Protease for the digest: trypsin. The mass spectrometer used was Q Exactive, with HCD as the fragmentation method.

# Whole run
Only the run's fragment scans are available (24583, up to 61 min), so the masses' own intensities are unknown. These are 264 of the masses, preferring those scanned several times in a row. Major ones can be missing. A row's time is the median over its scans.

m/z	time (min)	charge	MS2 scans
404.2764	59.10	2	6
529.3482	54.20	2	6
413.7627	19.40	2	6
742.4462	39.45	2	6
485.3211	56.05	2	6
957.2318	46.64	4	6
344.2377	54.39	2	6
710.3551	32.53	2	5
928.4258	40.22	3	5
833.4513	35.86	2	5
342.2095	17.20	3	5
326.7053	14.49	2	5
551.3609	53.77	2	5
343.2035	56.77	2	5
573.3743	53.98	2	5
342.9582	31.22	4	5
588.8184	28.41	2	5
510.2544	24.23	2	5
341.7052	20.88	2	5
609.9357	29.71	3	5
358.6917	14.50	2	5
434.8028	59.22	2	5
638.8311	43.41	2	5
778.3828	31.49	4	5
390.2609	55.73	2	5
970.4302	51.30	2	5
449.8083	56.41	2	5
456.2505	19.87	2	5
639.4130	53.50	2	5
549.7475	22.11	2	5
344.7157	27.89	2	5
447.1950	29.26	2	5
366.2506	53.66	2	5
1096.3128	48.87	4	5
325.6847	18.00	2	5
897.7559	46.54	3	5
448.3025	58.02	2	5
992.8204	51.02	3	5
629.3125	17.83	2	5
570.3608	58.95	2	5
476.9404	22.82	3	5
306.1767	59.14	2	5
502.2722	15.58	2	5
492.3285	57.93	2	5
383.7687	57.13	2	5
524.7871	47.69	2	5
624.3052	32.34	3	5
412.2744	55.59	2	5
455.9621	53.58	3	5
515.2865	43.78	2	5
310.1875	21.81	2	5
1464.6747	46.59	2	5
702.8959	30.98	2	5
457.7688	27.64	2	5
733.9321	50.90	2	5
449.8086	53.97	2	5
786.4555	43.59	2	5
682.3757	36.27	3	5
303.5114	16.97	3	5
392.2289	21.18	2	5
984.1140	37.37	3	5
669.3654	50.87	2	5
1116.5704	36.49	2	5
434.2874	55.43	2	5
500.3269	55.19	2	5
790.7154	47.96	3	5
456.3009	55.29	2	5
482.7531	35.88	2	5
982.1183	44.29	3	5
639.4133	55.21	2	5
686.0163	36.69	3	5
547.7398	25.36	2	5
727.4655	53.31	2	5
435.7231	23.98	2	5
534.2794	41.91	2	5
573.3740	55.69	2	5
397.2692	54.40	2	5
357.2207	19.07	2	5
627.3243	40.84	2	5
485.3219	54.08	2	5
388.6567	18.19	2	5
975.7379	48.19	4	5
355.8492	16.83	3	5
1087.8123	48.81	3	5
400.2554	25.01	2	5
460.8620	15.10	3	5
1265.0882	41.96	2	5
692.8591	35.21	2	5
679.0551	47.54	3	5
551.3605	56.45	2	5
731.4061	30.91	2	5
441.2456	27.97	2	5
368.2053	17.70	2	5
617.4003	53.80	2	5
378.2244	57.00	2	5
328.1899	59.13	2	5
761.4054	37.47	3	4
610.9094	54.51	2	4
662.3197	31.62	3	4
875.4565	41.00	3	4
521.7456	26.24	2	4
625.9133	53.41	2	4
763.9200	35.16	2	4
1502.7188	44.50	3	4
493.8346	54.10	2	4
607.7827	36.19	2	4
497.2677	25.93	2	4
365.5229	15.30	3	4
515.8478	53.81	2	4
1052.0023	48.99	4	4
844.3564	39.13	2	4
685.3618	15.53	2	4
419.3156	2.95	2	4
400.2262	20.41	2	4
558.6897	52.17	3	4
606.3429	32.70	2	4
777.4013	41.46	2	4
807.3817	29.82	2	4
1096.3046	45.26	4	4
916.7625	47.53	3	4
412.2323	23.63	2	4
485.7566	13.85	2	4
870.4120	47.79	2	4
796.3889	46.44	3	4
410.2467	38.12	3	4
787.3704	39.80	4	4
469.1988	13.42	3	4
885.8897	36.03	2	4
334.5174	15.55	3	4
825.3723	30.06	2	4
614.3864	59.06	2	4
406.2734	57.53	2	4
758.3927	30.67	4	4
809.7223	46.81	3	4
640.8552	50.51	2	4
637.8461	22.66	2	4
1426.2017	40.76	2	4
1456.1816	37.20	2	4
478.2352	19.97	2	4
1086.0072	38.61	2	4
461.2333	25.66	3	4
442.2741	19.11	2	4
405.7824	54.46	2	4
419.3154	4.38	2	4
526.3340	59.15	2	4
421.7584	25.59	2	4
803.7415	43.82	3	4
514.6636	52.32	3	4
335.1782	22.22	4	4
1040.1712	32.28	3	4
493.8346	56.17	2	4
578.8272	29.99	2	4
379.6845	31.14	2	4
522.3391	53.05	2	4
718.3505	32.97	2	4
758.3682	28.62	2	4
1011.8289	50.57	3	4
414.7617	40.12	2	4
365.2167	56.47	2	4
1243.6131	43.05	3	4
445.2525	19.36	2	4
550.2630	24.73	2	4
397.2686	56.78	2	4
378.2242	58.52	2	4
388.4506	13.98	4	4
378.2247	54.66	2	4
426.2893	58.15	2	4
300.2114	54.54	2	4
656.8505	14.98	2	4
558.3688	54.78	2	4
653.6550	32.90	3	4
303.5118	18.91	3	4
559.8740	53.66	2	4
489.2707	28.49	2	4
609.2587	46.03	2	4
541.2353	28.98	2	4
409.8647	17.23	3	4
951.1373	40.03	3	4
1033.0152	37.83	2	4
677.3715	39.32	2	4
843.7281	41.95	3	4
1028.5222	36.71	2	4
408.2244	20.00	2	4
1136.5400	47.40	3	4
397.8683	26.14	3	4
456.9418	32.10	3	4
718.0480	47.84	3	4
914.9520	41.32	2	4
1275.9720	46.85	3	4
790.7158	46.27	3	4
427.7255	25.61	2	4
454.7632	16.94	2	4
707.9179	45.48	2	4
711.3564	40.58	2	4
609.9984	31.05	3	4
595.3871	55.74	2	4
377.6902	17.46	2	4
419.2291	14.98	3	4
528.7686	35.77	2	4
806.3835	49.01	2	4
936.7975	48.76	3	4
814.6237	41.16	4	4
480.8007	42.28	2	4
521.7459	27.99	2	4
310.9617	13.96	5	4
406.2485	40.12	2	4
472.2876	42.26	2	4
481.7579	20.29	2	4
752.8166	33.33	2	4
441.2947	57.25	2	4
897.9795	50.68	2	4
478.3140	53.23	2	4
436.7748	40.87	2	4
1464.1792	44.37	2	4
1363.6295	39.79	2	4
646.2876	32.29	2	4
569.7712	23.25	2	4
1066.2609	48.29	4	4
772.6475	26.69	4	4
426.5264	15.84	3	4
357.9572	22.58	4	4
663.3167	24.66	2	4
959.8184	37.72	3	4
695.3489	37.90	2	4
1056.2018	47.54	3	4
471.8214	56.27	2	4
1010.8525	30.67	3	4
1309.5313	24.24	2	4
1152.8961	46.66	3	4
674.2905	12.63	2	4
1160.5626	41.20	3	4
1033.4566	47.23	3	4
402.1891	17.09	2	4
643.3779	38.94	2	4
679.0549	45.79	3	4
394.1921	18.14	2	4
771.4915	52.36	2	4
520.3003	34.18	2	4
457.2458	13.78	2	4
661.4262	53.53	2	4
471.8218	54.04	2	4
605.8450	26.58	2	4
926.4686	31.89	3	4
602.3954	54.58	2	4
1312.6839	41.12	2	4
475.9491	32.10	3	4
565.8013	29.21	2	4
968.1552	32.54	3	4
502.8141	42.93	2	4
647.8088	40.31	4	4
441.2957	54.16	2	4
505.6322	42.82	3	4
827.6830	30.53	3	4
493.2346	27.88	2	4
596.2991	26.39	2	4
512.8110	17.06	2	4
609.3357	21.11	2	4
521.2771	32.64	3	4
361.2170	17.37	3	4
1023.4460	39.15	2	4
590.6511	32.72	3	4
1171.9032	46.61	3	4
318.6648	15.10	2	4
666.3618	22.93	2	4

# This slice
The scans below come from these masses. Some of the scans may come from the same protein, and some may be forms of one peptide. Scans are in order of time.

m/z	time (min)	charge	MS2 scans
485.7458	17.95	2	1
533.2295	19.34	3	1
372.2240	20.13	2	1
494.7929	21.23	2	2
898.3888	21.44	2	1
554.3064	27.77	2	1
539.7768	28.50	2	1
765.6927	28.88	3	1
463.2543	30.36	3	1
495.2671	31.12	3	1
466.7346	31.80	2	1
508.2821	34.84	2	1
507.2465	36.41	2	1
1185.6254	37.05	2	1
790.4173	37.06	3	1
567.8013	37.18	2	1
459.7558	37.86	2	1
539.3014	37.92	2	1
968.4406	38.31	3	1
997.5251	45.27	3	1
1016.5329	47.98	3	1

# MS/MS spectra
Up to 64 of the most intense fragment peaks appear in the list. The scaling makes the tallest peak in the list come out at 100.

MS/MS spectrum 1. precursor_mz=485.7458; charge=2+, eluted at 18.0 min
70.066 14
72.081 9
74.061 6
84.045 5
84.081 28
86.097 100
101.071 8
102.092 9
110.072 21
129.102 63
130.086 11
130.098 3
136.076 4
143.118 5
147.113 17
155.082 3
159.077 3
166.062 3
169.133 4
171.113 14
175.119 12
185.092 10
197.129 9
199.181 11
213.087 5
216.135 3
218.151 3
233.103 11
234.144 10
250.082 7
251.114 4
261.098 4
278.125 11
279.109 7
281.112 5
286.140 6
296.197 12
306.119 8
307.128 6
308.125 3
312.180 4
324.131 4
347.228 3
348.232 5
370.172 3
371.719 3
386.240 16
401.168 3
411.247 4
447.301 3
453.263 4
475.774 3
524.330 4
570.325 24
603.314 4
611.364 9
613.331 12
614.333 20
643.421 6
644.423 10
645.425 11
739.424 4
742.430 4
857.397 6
Identified fragments: 147.11 (y1), 218.15 (y2), 386.24 (y4), 570.33 (y6), 857.40 (y9), 171.11 (b2), 286.14 (b3), 401.17 (b4), 129.10 (y1-18), 130.09 (y1-17), 143.12 (a2), 70.07 (immonium P), 84.08 (immonium K-17), 86.10 (immonium L/I)
First choice: LGDDPSPAAK [near certain, 99%]

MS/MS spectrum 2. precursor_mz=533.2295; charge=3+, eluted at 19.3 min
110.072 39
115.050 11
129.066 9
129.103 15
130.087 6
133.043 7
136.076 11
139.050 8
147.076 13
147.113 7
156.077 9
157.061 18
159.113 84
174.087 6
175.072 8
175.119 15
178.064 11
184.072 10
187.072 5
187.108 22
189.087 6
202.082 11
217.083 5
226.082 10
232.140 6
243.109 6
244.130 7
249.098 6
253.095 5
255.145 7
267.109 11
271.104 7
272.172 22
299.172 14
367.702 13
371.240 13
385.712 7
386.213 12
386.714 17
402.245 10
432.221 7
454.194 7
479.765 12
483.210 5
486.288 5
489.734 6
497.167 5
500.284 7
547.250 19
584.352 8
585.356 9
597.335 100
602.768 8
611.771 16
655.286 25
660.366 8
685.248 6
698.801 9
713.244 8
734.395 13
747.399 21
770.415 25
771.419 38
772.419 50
Identified fragments: 175.12 (y1), 272.17 (y2), 371.24 (y3), 500.28 (y4), 597.34 (y5), 299.17 (y5^2), 734.40 (y6), 367.70 (y6^2), 432.22 (y7^2), 489.73 (y8^2), 547.25 (y9^2), 611.77 (y10^2), 655.29 (y11^2), 698.80 (y12^2), 115.05 (b2), 202.08 (b3), 255.15 (y2-17), 602.77 (y10-18^2), 184.07 (b3-18), 271.10 (b4-18), 174.09 (a3), 147.08 (int. SS-28), 157.06 (int. SS-18), 175.07 (int. SS), 189.09 (int. SE-28), 217.08 (int. SE), 249.10 (int. EH-18), 267.11 (int. EH), 497.17 (int. DDEH), 110.07 (immonium H)
First choice: GGSSSEDDEHPEVPR [near certain, 99%]

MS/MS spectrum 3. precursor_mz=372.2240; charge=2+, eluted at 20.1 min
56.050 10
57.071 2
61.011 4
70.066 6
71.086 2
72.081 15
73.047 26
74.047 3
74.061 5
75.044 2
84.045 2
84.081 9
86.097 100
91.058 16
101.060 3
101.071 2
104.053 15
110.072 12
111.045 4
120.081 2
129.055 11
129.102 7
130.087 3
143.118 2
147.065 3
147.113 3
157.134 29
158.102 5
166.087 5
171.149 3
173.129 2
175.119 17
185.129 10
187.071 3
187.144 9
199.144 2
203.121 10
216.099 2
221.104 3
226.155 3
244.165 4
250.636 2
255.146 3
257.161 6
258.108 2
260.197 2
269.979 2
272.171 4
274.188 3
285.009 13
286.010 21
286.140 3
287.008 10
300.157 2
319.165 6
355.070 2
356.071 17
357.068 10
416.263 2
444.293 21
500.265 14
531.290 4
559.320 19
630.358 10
Identified fragments: 175.12 (y1), 274.19 (y2), 444.29 (y4), 559.32 (y5), 630.36 (y6), 185.13 (b2), 300.16 (b3), 257.16 (y2-17), 157.13 (a2), 171.15 (int. VV-28), 187.07 (int. AD), 199.14 (int. VV), 258.11 (int. ADA), 286.14 (int. DAV), 72.08 (immonium V), 86.10 (immonium L/I)
First choice: LADAVVR [very likely, 95%]

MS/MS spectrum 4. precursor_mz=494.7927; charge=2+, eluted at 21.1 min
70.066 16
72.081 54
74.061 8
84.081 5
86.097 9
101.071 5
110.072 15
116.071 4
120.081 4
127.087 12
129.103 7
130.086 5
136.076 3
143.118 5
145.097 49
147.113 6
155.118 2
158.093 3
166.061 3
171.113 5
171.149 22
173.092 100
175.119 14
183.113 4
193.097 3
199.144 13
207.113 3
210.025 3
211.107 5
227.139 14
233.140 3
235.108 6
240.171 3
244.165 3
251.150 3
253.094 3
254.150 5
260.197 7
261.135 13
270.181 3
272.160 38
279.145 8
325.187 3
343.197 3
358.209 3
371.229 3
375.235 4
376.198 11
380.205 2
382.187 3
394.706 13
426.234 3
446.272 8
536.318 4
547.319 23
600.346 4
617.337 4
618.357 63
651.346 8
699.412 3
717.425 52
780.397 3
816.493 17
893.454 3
Identified fragments: 175.12 (y1), 375.24 (y3), 446.27 (y4), 547.32 (y5), 618.36 (y6), 717.43 (y7), 816.49 (y8), 173.09 (b2), 272.16 (b3), 371.23 (b4), 158.09 (y1-17), 358.21 (y3-17), 600.35 (y6-18), 699.41 (y7-18), 254.15 (b3-18), 74.06 (a1), 145.10 (a2), 244.17 (a3), 143.12 (int. AV-28), 171.11 (int. AV), 171.15 (int. VV-28), 199.14 (int. VV), 270.18 (int. AVV), 343.20 (int. VATA), 72.08 (immonium V)
First choice: TAVVATATVR [near certain, 99%]

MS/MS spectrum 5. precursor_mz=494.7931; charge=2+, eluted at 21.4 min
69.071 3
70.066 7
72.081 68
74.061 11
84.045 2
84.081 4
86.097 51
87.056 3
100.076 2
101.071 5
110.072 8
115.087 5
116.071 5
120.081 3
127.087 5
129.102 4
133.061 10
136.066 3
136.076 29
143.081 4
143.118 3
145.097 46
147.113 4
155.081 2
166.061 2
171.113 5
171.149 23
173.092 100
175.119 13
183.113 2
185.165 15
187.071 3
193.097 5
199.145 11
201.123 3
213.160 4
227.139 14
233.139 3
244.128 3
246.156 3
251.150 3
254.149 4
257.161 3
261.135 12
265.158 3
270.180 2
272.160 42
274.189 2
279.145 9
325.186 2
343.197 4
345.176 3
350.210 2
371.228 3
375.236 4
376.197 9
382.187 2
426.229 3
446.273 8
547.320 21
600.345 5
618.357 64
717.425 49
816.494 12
Same precursor as scan 4 and at about the same time. Recurring here: scan 4's b4, y1, y3, y4, y5, y6, y7 and y8.
Identified fragments: 175.12 (y1), 274.19 (y2), 375.24 (y3), 446.27 (y4), 547.32 (y5), 618.36 (y6), 717.43 (y7), 816.49 (y8), 173.09 (b2), 272.16 (b3), 371.23 (b4), 257.16 (y2-17), 265.16 (y5-18^2), 600.35 (y6-18), 350.21 (y7-18^2), 155.08 (b2-18), 254.15 (b3-18), 74.06 (a1), 145.10 (a2), 143.12 (int. AV-28), 171.11 (int. AV), 171.15 (int. VV-28), 183.11 (int. TV-18), 199.15 (int. VV), 201.12 (int. TV), 244.13 (int. ATA), 270.18 (int. AVV), 343.20 (int. VATA), 345.18 (int. ATAT), 72.08 (immonium V)
First choice: TAVVATATVR [near certain, 99%]

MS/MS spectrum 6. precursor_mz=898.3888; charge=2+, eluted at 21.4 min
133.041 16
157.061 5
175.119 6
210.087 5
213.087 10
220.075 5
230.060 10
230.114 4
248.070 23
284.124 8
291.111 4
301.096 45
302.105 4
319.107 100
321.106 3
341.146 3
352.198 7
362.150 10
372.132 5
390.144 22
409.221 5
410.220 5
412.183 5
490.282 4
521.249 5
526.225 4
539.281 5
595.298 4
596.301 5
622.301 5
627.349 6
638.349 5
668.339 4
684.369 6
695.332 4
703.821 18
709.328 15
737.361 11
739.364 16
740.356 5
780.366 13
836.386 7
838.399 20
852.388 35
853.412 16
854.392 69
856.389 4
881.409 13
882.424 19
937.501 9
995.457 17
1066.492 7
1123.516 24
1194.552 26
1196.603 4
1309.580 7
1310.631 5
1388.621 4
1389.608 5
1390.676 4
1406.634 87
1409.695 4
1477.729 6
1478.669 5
Identified fragments: 175.12 (y1), 521.25 (y4), 622.30 (y5), 709.33 (y6), 780.37 (y7), 881.41 (y8), 995.46 (y9), 1066.49 (y10), 1123.52 (y11), 1194.55 (y12), 1309.58 (y13), 1406.63 (y14), 703.82 (y14^2), 248.07 (b2), 319.11 (b3), 390.14 (b4), 1388.62 (y14-18), 1389.61 (y14-17), 230.06 (b2-18), 301.10 (b3-18), 372.13 (b4-18), 133.04 (a1), 220.08 (a2), 291.11 (a3), 362.15 (a4), 213.09 (int. PD), 230.11 (int. SAA), 284.12 (int. APD), 341.15 (int. PDAG), 412.18 (int. PDAGA), 526.23 (int. PDAGAN)
First choice: C(+57.02)SAAPDAGANTASTTNMR [near certain, 99%]

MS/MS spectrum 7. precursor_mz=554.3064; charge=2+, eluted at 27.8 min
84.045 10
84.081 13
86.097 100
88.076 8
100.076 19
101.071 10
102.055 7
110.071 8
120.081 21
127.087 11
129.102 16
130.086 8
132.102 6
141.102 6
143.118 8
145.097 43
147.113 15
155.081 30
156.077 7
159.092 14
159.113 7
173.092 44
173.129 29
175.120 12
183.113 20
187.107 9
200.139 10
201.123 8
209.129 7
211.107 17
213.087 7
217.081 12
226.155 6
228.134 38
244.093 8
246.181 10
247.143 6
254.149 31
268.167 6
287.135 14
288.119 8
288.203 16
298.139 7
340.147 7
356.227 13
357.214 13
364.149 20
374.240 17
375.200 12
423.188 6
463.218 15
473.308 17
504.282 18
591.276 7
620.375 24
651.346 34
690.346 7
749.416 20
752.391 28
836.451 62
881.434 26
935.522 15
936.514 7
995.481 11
Identified fragments: 147.11 (y1), 246.18 (y2), 374.24 (y3), 473.31 (y4), 620.38 (y5), 749.42 (y6), 836.45 (y7), 935.52 (y8), 173.09 (b2), 129.10 (y1-18), 130.09 (y1-17), 356.23 (y3-18), 357.21 (y3-17), 155.08 (b2-18), 254.15 (b3-18), 145.10 (a2), 364.15 (int. SEF), 375.20 (int. FVQ), 463.22 (int. VSEF), 84.05 (immonium E-18), 84.08 (immonium K-17), 101.07 (immonium Q), 102.06 (immonium E), 120.08 (immonium F)
First choice: ATVSEFVQVK [near certain, 99%]

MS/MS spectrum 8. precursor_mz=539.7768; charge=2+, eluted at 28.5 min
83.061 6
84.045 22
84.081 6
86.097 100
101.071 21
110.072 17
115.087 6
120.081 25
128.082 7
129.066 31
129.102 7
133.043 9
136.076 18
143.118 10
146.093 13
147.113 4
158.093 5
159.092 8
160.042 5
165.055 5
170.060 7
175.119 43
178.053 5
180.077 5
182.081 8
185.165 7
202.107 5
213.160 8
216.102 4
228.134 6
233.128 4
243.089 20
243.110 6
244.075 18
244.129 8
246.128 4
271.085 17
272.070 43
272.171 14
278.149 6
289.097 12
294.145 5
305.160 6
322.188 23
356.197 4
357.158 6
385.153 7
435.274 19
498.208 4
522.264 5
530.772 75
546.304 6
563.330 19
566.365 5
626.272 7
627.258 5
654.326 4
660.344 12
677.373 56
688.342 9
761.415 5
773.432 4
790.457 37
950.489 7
Identified fragments: 175.12 (y1), 322.19 (y2), 435.27 (y3), 563.33 (y4), 677.37 (y5), 790.46 (y6), 950.49 (y7), 289.10 (b2), 158.09 (y1-17), 305.16 (y2-17), 546.30 (y4-17), 660.34 (y5-17), 773.43 (y6-17), 271.09 (b2-18), 272.07 (b2-17), 385.15 (b3-17), 498.21 (b4-18), 626.27 (b5-18), 627.26 (b5-17), 101.07 (a1), 530.77 (precursor-18^2), 228.13 (int. IN), 243.11 (int. NQ), 84.05 (immonium Q-17), 86.10 (immonium L/I), 120.08 (immonium F), 133.04 (immonium C(cam))
First choice: QC(+57.02)INQLFR [near certain, 99%]

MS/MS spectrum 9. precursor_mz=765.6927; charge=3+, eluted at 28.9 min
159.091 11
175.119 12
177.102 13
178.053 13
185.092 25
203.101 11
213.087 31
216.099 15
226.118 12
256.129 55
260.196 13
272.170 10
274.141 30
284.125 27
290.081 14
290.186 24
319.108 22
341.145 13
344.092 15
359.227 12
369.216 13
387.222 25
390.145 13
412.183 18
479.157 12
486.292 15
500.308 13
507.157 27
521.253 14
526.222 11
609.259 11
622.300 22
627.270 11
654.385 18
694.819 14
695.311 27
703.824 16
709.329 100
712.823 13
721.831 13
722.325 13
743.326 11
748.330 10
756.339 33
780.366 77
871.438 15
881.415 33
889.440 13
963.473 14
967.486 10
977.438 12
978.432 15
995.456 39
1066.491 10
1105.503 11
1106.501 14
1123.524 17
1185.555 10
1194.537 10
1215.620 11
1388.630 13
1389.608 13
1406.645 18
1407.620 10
Relative to scan 6, this peptide measures about 499.29 Da heavier. The peaks in common include that scan's y7, y8, y9, y10, y11, y12, y14 and y14^2. Moved by the same mass: scan 6's b4 to 889.44 (b9 here).
Identified fragments: 175.12 (y1), 521.25 (y4), 622.30 (y5), 709.33 (y6), 780.37 (y7), 881.42 (y8), 995.46 (y9), 1066.49 (y10), 1123.52 (y11), 1194.54 (y12), 1406.65 (y14), 703.82 (y14^2), 203.10 (b2), 274.14 (b3), 387.22 (b4), 500.31 (b5), 889.44 (b9), 977.44 (y9-18), 978.43 (y9-17), 1105.50 (y11-18), 1106.50 (y11-17), 1388.63 (y14-18), 1389.61 (y14-17), 694.82 (y14-18^2), 695.31 (y14-17^2), 185.09 (b2-18), 256.13 (b3-18), 369.22 (b4-18), 871.44 (b9-18), 359.23 (a4), 213.09 (int. PD), 216.10 (int. NT), 284.13 (int. APD), 319.11 (int. C(+57.02)SA), 341.15 (int. PDAG), 390.15 (int. C(+57.02)SAA), 412.18 (int. PDAGA), 526.22 (int. PDAGAN)
First choice: TTALLC(+57.02)SAAPDAGANTASTTNMR [near certain, 99%]

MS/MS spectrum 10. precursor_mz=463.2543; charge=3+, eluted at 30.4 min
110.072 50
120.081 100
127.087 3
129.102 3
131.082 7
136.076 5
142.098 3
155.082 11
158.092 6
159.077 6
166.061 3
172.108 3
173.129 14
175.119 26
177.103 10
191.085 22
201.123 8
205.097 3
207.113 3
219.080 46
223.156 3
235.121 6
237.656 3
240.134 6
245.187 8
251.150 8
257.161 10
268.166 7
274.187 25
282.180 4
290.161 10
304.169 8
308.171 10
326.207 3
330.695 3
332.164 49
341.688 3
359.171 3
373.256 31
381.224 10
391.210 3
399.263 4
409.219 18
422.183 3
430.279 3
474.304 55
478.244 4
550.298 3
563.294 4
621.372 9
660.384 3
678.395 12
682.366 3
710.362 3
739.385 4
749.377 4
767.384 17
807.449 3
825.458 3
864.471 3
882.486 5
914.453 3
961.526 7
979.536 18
Identified fragments: 175.12 (y1), 274.19 (y2), 373.26 (y3), 474.30 (y4), 237.66 (y4^2), 621.37 (y5), 678.40 (y6), 825.46 (y7), 882.49 (y8), 979.54 (y9), 159.08 (b2), 409.22 (b4), 563.29 (b6), 710.36 (b7), 767.38 (b8), 914.45 (b9), 158.09 (y1-17), 257.16 (y2-17), 660.38 (y6-18), 330.70 (y6-18^2), 807.45 (y7-18), 864.47 (y8-18), 961.53 (y9-18), 391.21 (b4-18), 749.38 (b8-18), 131.08 (a2), 381.22 (a4), 682.37 (a7), 739.39 (a8), 127.09 (int. PG-28), 155.08 (int. PG), 173.13 (int. TV-28), 177.10 (int. GF-28), 201.12 (int. TV), 205.10 (int. GF), 223.16 (int. LH-28), 235.12 (int. HP), 251.15 (int. LH), 308.17 (int. GLH), 359.17 (int. PGFG), 110.07 (immonium H), 120.08 (immonium F)
First choice: TGLHPGFGFTVVR [near certain, 99%]

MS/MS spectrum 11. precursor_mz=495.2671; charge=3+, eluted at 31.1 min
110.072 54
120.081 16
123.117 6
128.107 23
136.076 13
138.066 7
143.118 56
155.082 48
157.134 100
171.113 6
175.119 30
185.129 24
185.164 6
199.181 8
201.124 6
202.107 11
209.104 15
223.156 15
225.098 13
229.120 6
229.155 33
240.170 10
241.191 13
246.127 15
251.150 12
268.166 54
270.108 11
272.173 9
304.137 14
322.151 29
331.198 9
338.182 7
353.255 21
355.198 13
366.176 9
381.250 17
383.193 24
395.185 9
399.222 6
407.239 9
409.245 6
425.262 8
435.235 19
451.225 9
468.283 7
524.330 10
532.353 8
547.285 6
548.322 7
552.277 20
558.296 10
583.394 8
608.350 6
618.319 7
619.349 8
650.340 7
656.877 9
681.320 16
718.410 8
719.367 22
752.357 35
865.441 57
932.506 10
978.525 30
Identified fragments: 175.12 (y1), 451.23 (y3), 552.28 (y4), 681.32 (y5), 752.36 (y6), 865.44 (y7), 978.53 (y8), 558.30 (y9^2), 650.34 (y11^2), 185.13 (b2), 157.13 (a2), 322.15 (int. PSH), 338.18 (int. SHI), 435.24 (int. LPSH), 548.32 (int. PSHIL), 110.07 (immonium H), 120.08 (immonium F)
First choice: ALPSHILAETFER [near certain, 99%]

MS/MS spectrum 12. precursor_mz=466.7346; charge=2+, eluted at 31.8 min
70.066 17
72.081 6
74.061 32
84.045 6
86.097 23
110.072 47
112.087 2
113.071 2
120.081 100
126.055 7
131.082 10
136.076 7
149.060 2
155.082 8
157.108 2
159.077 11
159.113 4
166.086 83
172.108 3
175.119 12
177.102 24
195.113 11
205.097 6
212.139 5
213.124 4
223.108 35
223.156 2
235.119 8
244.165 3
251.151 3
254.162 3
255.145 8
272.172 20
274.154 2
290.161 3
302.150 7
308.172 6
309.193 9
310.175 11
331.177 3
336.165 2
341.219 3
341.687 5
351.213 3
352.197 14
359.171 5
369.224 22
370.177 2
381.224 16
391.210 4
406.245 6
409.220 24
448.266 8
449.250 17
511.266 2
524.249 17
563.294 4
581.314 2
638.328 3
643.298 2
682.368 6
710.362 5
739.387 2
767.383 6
Against scan 10, this peptide measures about 455.29 Da lighter. Shared peaks include scan 10's b2, b4, b6, b7 and b8. Moved by the same mass: that scan's y5 to 166.09 (y1 here), y6 to 223.11 (y2 here), y7 to 370.18 (y3 here), y9 to 524.25 (y5 here).
Identified fragments: 166.09 (y1), 223.11 (y2), 370.18 (y3), 524.25 (y5), 159.08 (b2), 409.22 (b4), 563.29 (b6), 710.36 (b7), 767.38 (b8), 205.10 (y2-18), 391.21 (b4-18), 74.06 (a1), 131.08 (a2), 244.17 (a3), 381.22 (a4), 682.37 (a7), 739.39 (a8), 155.08 (int. PG), 223.16 (int. LH-28), 235.12 (int. HP), 251.15 (int. LH), 302.15 (int. PGF), 308.17 (int. GLH), 359.17 (int. PGFG), 70.07 (immonium P), 86.10 (immonium L/I), 110.07 (immonium H), 120.08 (immonium F)
First choice: TGLHPGFGF [near certain, 98%]

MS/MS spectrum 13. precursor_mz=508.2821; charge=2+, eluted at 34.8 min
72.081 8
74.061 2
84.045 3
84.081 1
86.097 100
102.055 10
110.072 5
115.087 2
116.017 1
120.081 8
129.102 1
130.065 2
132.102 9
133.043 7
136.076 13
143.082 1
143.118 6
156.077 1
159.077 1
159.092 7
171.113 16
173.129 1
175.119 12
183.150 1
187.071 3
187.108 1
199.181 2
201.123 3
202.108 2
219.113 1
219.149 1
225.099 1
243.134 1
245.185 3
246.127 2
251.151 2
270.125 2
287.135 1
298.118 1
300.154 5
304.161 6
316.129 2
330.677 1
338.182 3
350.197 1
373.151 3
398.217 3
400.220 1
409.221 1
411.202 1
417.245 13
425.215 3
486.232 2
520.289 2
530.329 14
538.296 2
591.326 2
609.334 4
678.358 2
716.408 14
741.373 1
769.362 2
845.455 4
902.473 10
Identified fragments: 175.12 (y1), 304.16 (y2), 417.25 (y3), 530.33 (y4), 716.41 (y5), 845.46 (y6), 902.47 (y7), 171.11 (b2), 300.15 (b3), 486.23 (b4), 287.14 (y2-17), 400.22 (y3-17), 350.20 (y5-17^2), 143.12 (a2), 159.08 (int. GE-28), 187.07 (int. GE), 243.13 (int. LE), 298.12 (int. EW-18), 316.13 (int. EW), 373.15 (int. GEW), 84.05 (immonium E-18), 86.10 (immonium L/I), 102.06 (immonium E), 159.09 (immonium W)
First choice: LGEWLLER [near certain, 99%]

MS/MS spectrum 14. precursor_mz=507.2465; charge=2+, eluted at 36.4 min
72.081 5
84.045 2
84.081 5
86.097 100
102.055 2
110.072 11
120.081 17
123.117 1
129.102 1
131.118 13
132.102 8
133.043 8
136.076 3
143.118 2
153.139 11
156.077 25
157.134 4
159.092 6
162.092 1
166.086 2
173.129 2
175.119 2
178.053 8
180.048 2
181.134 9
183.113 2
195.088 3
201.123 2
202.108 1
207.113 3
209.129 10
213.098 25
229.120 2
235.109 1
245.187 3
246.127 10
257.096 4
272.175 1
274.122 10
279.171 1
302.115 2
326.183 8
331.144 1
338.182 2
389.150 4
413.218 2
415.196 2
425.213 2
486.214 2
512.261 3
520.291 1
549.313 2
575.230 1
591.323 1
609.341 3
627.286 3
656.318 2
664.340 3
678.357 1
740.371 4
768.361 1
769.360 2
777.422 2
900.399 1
Identified fragments: 156.08 (y1), 213.10 (y2), 326.18 (y3), 512.26 (y4), 627.29 (y5), 740.37 (y6), 900.40 (y7), 274.12 (b2), 195.09 (y2-18), 246.13 (a2), 201.12 (int. LD-28), 229.12 (int. LD), 302.12 (int. DW), 389.15 (int. C(+57.02)LD), 415.20 (int. LDW), 575.23 (int. C(+57.02)LDW), 86.10 (immonium L/I), 110.07 (immonium H), 133.04 (immonium C(cam)), 159.09 (immonium W)
First choice: IC(+57.02)LDWLGH [near certain, 99%]

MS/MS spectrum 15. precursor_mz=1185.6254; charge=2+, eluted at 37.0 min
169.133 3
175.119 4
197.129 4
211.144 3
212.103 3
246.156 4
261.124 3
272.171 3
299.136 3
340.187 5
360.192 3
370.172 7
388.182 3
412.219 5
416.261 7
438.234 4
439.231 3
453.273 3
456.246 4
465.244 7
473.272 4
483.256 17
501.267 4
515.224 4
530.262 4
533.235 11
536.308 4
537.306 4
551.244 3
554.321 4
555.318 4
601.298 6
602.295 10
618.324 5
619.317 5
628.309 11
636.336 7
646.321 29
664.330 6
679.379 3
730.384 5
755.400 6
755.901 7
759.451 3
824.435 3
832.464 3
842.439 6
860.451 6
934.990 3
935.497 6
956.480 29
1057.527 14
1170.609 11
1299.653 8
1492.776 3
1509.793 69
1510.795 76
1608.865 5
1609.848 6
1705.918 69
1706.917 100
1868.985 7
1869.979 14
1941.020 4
Identified fragments: 175.12 (y1), 246.16 (y2), 416.26 (y4), 730.38 (y7), 956.48 (y9), 1057.53 (y10), 1170.61 (y11), 1299.65 (y12), 1509.79 (y14), 755.40 (y14^2), 1608.87 (y15), 1705.92 (y16), 1868.99 (y17), 934.99 (y17^2), 501.27 (b6), 664.33 (b7), 860.45 (b9), 412.22 (b5-18), 483.26 (b6-18), 646.32 (b7-18), 842.44 (b9-18), 473.27 (a6), 636.34 (a7), 169.13 (int. PV-28), 197.13 (int. PV), 211.14 (int. PL), 261.12 (int. YP), 340.19 (int. PLE), 360.19 (int. YPV), 453.27 (int. PLEL), 536.31 (int. PVPLE), 554.32 (int. PLELT), 537.31 (int. PVPLE isotope), 755.90 (y14^2 isotope), 935.50 (y17^2 isotope), 1510.80 (y14 isotope), 1706.92 (y16 isotope), 1869.98 (y17 isotope)
First choice: LGTGTAYPVPLELTPENAEAVAR picked at isotope +1 [near certain, 99%]

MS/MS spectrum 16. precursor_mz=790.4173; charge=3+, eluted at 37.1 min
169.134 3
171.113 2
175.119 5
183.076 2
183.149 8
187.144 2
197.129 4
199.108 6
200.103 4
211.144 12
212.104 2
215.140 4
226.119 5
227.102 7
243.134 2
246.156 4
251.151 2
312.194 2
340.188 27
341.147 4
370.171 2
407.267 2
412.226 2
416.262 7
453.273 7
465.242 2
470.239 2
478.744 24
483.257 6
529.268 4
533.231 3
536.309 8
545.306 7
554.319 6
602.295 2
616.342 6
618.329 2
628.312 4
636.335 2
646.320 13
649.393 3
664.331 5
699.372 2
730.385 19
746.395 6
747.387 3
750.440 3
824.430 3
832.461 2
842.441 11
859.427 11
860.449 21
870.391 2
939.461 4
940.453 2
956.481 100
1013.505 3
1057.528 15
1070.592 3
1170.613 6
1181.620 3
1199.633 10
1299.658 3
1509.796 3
Identified fragments: 175.12 (y1), 246.16 (y2), 416.26 (y4), 545.31 (y5), 616.34 (y6), 730.39 (y7), 859.43 (y8), 956.48 (y9), 478.74 (y9^2), 1057.53 (y10), 529.27 (y10^2), 1170.61 (y11), 1299.66 (y12), 1509.80 (y14), 171.11 (b2), 664.33 (b7), 860.45 (b9), 1070.59 (b11), 1199.63 (b12), 939.46 (y9-17), 746.40 (y14-18^2), 483.26 (b6-18), 646.32 (b7-18), 842.44 (b9-18), 1181.62 (b12-18), 636.34 (a7), 832.46 (a9), 169.13 (int. PV-28), 183.15 (int. PL-28), 187.14 (int. LT-28), 197.13 (int. PV), 199.11 (int. TP), 211.14 (int. PL), 215.14 (int. LT), 227.10 (int. PE), 243.13 (int. LE), 312.19 (int. LTP), 340.19 (int. PLE), 341.15 (int. PEN), 407.27 (int. PVPL), 453.27 (int. PLEL), 536.31 (int. PVPLE), 554.32 (int. PLELT), 649.39 (int. PVPLEL)
First choice: LGTGTAYPVPLELTPENAEAVAR [near certain, 99%]

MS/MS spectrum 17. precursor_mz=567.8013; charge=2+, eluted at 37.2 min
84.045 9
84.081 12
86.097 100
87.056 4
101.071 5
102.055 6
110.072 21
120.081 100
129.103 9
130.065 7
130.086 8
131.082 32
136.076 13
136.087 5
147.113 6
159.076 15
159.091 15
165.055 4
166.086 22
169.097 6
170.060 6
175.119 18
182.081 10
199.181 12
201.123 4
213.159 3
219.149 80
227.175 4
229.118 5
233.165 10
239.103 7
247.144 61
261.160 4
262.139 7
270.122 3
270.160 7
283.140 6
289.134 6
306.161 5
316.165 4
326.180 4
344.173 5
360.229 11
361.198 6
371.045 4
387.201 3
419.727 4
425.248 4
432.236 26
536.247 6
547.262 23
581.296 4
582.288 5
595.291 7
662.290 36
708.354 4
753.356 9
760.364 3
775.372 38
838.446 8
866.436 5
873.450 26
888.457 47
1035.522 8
Identified fragments: 175.12 (y1), 361.20 (y2), 432.24 (y3), 547.26 (y4), 662.29 (y5), 775.37 (y6), 888.46 (y7), 1035.52 (y8), 247.14 (b2), 360.23 (b3), 344.17 (y2-17), 219.15 (a2), 199.18 (int. LI-28), 201.12 (int. ID-28), 227.18 (int. LI), 229.12 (int. ID), 233.17 (int. FL-28), 261.16 (int. FL), 86.10 (immonium L/I), 120.08 (immonium F), 159.09 (immonium W)
First choice: VFLIDDAWR [near certain, 99%]

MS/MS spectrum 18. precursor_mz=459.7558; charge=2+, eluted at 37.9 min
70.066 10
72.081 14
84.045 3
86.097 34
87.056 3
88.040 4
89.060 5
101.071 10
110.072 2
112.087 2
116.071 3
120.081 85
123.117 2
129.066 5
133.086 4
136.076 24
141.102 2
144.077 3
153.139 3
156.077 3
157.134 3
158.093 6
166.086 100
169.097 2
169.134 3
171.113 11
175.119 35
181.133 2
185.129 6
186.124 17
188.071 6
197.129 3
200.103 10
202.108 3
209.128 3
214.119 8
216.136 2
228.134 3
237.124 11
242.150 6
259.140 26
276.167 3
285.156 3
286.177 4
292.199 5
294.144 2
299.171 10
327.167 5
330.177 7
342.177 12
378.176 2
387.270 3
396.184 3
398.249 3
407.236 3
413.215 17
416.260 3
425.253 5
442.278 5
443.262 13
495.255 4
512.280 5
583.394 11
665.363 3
Identified fragments: 166.09 (y1), 237.12 (y2), 294.14 (y3), 214.12 (b2), 342.18 (b3), 413.22 (b4), 512.28 (b5), 396.18 (b4-17), 495.26 (b5-17), 665.36 (b7-17), 87.06 (a1), 186.12 (a2), 129.07 (int. GA), 171.11 (int. AV), 200.10 (int. QA), 228.13 (int. VQ), 242.15 (int. LGA), 299.17 (int. VQA), 72.08 (immonium V), 84.05 (immonium Q-17), 86.10 (immonium L/I), 101.07 (immonium Q), 120.08 (immonium F)
First choice: NVQAVLGAF [near certain, 99%]

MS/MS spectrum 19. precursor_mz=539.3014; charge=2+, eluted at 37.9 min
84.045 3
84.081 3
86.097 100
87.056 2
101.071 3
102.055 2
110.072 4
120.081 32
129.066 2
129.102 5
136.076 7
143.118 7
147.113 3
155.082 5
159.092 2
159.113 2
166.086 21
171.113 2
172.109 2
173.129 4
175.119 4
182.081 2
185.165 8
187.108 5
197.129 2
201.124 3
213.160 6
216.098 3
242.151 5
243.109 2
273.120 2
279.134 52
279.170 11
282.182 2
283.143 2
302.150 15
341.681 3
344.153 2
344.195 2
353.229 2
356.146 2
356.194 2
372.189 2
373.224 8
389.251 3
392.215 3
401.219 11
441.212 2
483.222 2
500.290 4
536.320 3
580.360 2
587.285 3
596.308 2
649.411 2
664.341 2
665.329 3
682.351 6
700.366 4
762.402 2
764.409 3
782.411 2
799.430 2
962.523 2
Identified fragments: 166.09 (y1), 279.17 (y2), 242.15 (b2), 356.19 (b3), 700.37 (b7), 799.43 (b8), 596.31 (b6-17), 682.35 (b7-18), 782.41 (b8-17), 159.11 (int. VS-28), 185.17 (int. VL-28), 187.11 (int. VS), 213.16 (int. VL), 216.10 (int. NT), 243.11 (int. QN), 273.12 (int. NTG), 372.19 (int. NTGV), 84.05 (immonium Q-17), 86.10 (immonium L/I), 87.06 (immonium N), 101.07 (immonium Q), 120.08 (immonium F)
First choice: IQNTGVSVLF [near certain, 98%]

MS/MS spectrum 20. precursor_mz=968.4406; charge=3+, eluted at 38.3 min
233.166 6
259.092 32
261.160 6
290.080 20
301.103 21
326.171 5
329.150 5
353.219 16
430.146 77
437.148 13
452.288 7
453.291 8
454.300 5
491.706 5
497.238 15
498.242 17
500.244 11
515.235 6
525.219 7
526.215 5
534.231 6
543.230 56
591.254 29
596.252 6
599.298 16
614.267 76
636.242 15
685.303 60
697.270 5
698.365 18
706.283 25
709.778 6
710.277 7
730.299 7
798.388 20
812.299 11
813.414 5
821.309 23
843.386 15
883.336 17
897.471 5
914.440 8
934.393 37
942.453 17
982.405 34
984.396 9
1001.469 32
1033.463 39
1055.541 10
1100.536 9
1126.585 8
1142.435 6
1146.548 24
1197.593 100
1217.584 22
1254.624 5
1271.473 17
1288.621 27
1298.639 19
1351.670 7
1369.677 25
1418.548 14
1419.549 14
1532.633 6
Identified fragments: 599.30 (y4), 698.37 (y5), 914.44 (y7), 1001.47 (y8), 1100.54 (y9), 1197.59 (y10), 1298.64 (y11), 1369.68 (y12), 697.27 (b7), 812.30 (b8), 883.34 (b9), 982.41 (b10), 491.71 (b10^2), 1142.44 (b11), 1271.47 (b12), 636.24 (b12^2), 1418.55 (b13), 709.78 (b13^2), 1351.67 (y12-18), 437.15 (int. C(+57.02)EF), 710.28 (b13^2 isotope), 1419.55 (b13 isotope)
First choice: AGMDHGQDAVC(+57.02)EFIATPVSTDVNYFR picked at isotope +3 [near certain, 99%]

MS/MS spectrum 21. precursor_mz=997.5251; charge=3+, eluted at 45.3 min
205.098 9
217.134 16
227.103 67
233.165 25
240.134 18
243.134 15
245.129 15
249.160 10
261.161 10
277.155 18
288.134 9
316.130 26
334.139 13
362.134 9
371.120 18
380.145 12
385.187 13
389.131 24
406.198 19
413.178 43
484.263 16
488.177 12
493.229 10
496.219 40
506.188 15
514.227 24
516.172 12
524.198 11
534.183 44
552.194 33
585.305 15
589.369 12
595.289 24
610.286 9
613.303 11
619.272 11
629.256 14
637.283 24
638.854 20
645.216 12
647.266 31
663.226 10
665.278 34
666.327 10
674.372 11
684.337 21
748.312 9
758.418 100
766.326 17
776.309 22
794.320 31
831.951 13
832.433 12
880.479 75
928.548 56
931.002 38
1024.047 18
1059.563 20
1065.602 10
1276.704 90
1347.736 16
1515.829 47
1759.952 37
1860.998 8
Identified fragments: 589.37 (y5), 928.55 (y8), 1065.60 (y9), 1276.70 (y11), 638.85 (y11^2), 1347.74 (y12), 674.37 (y12^2), 1515.83 (y14), 758.42 (y14^2), 831.95 (y15^2), 1759.95 (y16), 880.48 (y16^2), 1861.00 (y17), 931.00 (y17^2), 1024.05 (y18^2), 1059.56 (y19^2), 261.16 (b2), 233.17 (a2), 217.13 (int. PF-28), 227.10 (int. PE), 240.13 (int. PAA), 243.13 (int. LE), 245.13 (int. PF), 288.13 (int. WT), 316.13 (int. EW), 385.19 (int. WTP), 514.23 (int. PEWT), 684.34 (int. PEWTVA)
First choice: FLPEWTVAWTPFPAAPNHPLETLLSR [very likely, 90%]

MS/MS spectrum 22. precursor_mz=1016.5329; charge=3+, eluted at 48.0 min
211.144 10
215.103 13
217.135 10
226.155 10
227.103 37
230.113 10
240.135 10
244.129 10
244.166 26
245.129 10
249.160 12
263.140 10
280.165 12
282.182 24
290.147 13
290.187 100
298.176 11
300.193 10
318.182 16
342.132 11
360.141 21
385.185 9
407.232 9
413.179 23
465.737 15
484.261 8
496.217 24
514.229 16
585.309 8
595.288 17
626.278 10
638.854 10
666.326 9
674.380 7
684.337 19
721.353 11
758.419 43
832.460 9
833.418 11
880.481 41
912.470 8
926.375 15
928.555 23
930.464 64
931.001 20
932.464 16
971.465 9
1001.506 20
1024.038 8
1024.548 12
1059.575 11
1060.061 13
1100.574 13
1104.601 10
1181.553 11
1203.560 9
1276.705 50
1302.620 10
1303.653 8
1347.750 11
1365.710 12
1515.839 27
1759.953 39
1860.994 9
Identified fragments: 928.56 (y8), 1276.71 (y11), 638.85 (y11^2), 1347.75 (y12), 674.38 (y12^2), 1515.84 (y14), 758.42 (y14^2), 1759.95 (y16), 880.48 (y16^2), 1860.99 (y17), 931.00 (y17^2), 1024.04 (y18^2), 1059.58 (y19^2), 1365.71 (y24^2), 318.18 (b2), 930.46 (b7), 1001.51 (b8), 1100.57 (y20-17^2), 912.47 (b7-18), 290.19 (a2), 211.14 (int. LP), 217.14 (int. PF-28), 227.10 (int. PE), 240.14 (int. PAA), 245.13 (int. PF), 385.19 (int. WTP), 514.23 (int. PEWT), 684.34 (int. PEWTVA), 1024.55 (y18^2 isotope)
First choice: (+57.02)-FLPEWTVAWTPFPAAPNHPLETLLSR [long shot, 35%] or none of these [likely, 65%]

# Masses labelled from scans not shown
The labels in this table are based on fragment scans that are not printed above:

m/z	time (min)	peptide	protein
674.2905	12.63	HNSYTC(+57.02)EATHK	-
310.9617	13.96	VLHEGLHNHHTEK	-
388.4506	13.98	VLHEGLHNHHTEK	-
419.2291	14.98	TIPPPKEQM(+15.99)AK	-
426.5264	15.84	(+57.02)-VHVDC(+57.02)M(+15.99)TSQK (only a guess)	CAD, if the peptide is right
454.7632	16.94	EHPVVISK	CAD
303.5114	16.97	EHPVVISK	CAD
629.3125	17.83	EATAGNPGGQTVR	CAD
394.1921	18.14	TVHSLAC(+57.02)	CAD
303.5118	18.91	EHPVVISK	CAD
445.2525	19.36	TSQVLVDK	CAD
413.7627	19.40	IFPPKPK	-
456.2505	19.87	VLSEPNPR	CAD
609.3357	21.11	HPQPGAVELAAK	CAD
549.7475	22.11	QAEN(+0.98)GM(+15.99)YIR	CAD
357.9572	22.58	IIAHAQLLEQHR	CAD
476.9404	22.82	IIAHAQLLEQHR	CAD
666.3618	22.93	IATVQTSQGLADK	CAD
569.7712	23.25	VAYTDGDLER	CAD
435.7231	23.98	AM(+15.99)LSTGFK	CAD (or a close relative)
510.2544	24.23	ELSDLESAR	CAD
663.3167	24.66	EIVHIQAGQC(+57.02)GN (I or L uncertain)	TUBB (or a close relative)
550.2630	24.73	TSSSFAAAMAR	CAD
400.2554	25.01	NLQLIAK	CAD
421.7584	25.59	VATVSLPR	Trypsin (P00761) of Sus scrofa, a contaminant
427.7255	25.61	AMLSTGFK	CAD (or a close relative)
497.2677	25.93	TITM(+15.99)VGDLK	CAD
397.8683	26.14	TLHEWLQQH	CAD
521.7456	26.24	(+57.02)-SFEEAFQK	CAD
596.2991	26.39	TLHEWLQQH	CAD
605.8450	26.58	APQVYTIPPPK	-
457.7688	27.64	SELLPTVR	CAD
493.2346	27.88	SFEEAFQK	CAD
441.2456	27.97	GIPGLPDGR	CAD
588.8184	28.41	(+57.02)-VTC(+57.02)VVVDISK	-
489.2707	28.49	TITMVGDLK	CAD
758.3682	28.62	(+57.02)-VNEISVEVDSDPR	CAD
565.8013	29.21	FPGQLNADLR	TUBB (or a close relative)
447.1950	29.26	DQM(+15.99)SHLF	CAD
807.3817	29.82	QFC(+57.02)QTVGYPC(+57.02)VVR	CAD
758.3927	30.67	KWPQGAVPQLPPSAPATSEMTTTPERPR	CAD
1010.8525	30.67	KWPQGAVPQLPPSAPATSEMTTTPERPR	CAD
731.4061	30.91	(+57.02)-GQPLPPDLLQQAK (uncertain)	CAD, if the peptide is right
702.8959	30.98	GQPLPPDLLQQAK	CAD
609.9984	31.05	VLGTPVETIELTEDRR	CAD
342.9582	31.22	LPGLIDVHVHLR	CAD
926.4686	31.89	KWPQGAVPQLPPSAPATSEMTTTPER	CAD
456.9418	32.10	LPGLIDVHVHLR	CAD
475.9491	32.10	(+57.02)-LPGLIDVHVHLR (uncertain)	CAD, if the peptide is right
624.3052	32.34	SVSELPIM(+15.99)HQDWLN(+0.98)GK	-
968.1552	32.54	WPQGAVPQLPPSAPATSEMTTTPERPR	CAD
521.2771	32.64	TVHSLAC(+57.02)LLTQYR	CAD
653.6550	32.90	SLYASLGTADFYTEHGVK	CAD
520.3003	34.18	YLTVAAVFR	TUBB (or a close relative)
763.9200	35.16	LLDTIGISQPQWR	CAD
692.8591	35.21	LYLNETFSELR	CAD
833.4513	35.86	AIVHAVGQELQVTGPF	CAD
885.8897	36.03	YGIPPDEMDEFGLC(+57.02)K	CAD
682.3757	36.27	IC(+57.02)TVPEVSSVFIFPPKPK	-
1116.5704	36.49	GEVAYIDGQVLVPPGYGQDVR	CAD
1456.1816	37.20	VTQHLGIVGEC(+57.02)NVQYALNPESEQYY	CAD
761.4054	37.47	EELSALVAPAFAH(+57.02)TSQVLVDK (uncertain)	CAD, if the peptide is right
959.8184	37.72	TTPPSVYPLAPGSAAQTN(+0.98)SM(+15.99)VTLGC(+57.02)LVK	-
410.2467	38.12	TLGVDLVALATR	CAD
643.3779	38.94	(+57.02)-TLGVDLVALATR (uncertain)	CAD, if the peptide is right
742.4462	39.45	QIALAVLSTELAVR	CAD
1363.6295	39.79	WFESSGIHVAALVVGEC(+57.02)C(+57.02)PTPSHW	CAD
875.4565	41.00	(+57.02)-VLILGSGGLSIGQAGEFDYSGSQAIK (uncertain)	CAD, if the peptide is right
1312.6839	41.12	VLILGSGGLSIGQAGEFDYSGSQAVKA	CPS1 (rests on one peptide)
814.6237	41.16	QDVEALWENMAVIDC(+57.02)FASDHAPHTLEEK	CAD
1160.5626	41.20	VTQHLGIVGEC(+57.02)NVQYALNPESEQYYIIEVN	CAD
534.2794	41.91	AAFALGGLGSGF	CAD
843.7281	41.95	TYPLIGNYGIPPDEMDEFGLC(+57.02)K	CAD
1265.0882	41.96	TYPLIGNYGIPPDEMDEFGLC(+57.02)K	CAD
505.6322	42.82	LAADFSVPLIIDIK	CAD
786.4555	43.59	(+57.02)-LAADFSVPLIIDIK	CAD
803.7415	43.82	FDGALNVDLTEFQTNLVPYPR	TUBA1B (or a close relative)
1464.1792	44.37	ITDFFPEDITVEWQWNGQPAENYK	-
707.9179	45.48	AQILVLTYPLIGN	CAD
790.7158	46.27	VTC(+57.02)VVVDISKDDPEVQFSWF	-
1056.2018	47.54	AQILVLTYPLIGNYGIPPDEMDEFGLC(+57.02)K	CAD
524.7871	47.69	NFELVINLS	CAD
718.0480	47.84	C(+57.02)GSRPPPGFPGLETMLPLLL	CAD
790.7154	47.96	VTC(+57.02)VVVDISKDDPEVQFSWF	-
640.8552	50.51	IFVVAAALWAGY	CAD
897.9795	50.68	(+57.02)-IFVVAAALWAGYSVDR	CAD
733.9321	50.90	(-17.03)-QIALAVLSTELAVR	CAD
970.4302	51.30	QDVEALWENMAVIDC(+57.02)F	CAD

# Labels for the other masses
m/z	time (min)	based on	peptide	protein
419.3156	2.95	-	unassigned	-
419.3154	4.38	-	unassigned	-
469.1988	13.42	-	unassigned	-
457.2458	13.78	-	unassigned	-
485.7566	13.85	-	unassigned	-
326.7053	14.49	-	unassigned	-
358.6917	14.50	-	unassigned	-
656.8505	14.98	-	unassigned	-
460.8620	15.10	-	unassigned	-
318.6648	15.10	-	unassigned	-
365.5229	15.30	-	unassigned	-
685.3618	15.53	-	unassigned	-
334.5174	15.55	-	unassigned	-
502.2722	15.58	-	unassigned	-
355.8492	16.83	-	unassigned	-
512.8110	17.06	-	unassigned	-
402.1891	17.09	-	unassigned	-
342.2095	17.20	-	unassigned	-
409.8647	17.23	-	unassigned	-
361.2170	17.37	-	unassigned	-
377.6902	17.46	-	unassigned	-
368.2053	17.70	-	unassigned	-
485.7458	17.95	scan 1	LGDDPSPAAK	-
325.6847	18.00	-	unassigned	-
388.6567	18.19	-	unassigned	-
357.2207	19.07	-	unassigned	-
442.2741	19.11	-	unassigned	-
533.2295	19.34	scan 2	GGSSSEDDEHPEVPR	-
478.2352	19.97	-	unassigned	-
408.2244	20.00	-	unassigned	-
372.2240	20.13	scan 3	LADAVVR	-
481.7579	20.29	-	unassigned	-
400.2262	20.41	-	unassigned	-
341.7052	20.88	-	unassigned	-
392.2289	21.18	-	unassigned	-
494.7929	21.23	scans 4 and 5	TAVVATATVR	-
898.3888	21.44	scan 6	C(+57.02)SAAPDAGANTASTTNMR	-
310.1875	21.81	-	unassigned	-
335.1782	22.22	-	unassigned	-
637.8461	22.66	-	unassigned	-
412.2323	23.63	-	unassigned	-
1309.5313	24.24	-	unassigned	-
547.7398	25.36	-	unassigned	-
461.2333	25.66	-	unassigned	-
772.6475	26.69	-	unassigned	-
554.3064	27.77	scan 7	ATVSEFVQVK	-
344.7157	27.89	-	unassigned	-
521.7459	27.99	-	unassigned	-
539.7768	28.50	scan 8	QC(+57.02)INQLFR	-
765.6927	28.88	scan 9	TTALLC(+57.02)SAAPDAGANTASTTNMR	-
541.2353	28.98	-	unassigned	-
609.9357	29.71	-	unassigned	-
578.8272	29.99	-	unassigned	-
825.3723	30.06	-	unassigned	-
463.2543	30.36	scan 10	TGLHPGFGFTVVR	-
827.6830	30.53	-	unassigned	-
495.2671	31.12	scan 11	ALPSHILAETFER	-
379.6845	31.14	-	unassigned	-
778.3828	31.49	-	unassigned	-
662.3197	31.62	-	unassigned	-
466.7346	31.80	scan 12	TGLHPGFGF	-
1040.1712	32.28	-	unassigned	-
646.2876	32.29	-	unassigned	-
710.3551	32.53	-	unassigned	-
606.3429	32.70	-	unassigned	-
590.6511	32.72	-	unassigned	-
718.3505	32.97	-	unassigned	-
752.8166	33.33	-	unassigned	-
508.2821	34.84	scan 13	LGEWLLER	-
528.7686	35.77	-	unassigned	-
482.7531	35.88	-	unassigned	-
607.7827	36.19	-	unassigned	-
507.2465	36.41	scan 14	IC(+57.02)LDWLGH	-
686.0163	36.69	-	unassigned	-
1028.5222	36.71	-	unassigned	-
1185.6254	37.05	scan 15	LGTGTAYPVPLELTPENAEAVAR picked at isotope +1	-
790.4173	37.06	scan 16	LGTGTAYPVPLELTPENAEAVAR	-
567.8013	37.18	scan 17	VFLIDDAWR	-
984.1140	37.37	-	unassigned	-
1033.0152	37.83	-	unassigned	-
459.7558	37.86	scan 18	NVQAVLGAF	-
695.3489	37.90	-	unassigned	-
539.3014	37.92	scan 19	IQNTGVSVLF	-
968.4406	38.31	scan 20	AGMDHGQDAVC(+57.02)EFIATPVSTDVNYFR picked at isotope +3	-
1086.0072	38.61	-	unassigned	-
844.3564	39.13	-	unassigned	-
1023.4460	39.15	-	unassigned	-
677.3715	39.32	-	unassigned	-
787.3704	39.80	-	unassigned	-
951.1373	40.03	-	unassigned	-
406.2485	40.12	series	probably an ethoxylated polymer, one of a series with steps of C2H4O	-
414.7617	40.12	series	probably an ethoxylated polymer, one of a series with steps of C2H4O	-
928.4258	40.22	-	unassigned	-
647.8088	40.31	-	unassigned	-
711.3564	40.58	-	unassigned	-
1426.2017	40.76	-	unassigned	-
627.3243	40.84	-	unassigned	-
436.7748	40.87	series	probably an ethoxylated polymer, one of a series with steps of C2H4O	-
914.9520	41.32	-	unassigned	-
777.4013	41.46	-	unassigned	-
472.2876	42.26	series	probably an ethoxylated polymer, one of a series with steps of C2H4O	-
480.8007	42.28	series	probably an ethoxylated polymer, one of a series with steps of C2H4O	-
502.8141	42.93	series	probably an ethoxylated polymer, one of a series with steps of C2H4O	-
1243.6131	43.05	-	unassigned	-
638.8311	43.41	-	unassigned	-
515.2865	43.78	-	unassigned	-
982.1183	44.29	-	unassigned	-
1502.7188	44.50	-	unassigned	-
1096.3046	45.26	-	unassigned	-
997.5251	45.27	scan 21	FLPEWTVAWTPFPAAPNHPLETLLSR	-
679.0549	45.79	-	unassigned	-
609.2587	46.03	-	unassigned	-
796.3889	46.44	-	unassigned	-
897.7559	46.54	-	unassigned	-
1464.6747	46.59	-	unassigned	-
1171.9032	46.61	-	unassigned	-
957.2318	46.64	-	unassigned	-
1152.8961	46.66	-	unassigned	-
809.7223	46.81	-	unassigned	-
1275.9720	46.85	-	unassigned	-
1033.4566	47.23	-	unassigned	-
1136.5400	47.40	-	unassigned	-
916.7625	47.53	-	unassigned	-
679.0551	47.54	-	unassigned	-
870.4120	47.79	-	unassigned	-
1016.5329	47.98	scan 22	(+57.02)-FLPEWTVAWTPFPAAPNHPLETLLSR (only a guess)	-
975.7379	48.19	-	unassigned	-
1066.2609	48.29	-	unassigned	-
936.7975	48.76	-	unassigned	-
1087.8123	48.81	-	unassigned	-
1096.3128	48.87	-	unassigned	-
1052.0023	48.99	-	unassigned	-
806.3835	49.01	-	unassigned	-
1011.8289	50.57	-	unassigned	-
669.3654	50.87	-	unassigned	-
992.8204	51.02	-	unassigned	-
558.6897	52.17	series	probably an ethoxylated polymer, one of a series with steps of C2H4O	-
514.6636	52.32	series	probably an ethoxylated polymer, one of a series with steps of C2H4O	-
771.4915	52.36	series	probably an ethoxylated polymer, one of a series with steps of C2H4O	-
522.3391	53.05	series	probably an ethoxylated polymer, one of a series with steps of C2H4O	-
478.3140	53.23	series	probably an ethoxylated polymer, one of a series with steps of C2H4O	-
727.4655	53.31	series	probably an ethoxylated polymer, one of a series with steps of C2H4O	-
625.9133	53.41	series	probably an ethoxylated polymer, one of a series with steps of C2H4O	-
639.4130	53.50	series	probably an ethoxylated polymer, one of a series with steps of C2H4O	-
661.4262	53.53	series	probably an ethoxylated polymer, one of a series with steps of C2H4O	-
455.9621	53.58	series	probably an ethoxylated polymer, one of a series with steps of C2H4O	-
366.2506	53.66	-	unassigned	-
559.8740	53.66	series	probably an ethoxylated polymer, one of a series with steps of C2H4O	-
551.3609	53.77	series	probably an ethoxylated polymer, one of a series with steps of C2H4O	-
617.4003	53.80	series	probably an ethoxylated polymer, one of a series with steps of C2H4O	-
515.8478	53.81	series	probably an ethoxylated polymer, one of a series with steps of C2H4O	-
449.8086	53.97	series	probably an ethoxylated polymer, one of a series with steps of C2H4O	-
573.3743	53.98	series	probably an ethoxylated polymer, one of a series with steps of C2H4O	-
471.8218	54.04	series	probably an ethoxylated polymer, one of a series with steps of C2H4O	-
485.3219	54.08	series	probably an ethoxylated polymer, one of a series with steps of C2H4O	-
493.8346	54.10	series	probably an ethoxylated polymer, one of a series with steps of C2H4O	-
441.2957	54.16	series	probably an ethoxylated polymer, one of a series with steps of C2H4O	-
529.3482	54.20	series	probably an ethoxylated polymer, one of a series with steps of C2H4O	-
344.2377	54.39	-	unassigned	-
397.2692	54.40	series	probably an ethoxylated polymer, one of a series with steps of C2H4O	-
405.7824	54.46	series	probably an ethoxylated polymer, one of a series with steps of C2H4O	-
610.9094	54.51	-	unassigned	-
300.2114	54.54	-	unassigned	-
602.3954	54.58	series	probably an ethoxylated polymer, one of a series with steps of C2H4O	-
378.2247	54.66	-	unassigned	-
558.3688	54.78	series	probably an ethoxylated polymer, one of a series with steps of C2H4O	-
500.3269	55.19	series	probably an ethoxylated polymer, one of a series with steps of C2H4O	-
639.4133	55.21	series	probably an ethoxylated polymer, one of a series with steps of C2H4O	-
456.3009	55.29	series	probably an ethoxylated polymer, one of a series with steps of C2H4O	-
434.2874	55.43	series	probably an ethoxylated polymer, one of a series with steps of C2H4O	-
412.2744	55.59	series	probably an ethoxylated polymer, one of a series with steps of C2H4O	-
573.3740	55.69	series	probably an ethoxylated polymer, one of a series with steps of C2H4O	-
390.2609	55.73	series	probably an ethoxylated polymer, one of a series with steps of C2H4O	-
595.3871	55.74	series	probably an ethoxylated polymer, one of a series with steps of C2H4O	-
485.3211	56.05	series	probably an ethoxylated polymer, one of a series with steps of C2H4O	-
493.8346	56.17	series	probably an ethoxylated polymer, one of a series with steps of C2H4O	-
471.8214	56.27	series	probably an ethoxylated polymer, one of a series with steps of C2H4O	-
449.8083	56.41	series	probably an ethoxylated polymer, one of a series with steps of C2H4O	-
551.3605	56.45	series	probably an ethoxylated polymer, one of a series with steps of C2H4O	-
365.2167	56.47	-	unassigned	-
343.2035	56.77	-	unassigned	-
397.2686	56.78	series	probably an ethoxylated polymer, one of a series with steps of C2H4O	-
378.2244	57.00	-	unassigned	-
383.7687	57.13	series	probably an ethoxylated polymer, one of a series with steps of C2H4O	-
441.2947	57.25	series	probably an ethoxylated polymer, one of a series with steps of C2H4O	-
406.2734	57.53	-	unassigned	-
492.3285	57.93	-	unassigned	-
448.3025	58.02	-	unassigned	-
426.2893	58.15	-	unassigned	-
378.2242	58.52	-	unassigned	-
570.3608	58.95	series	probably an ethoxylated polymer, one of a series with steps of C2H4O	-
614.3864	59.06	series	probably an ethoxylated polymer, one of a series with steps of C2H4O	-
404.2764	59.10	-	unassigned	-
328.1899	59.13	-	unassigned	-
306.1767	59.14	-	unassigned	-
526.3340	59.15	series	probably an ethoxylated polymer, one of a series with steps of C2H4O	-
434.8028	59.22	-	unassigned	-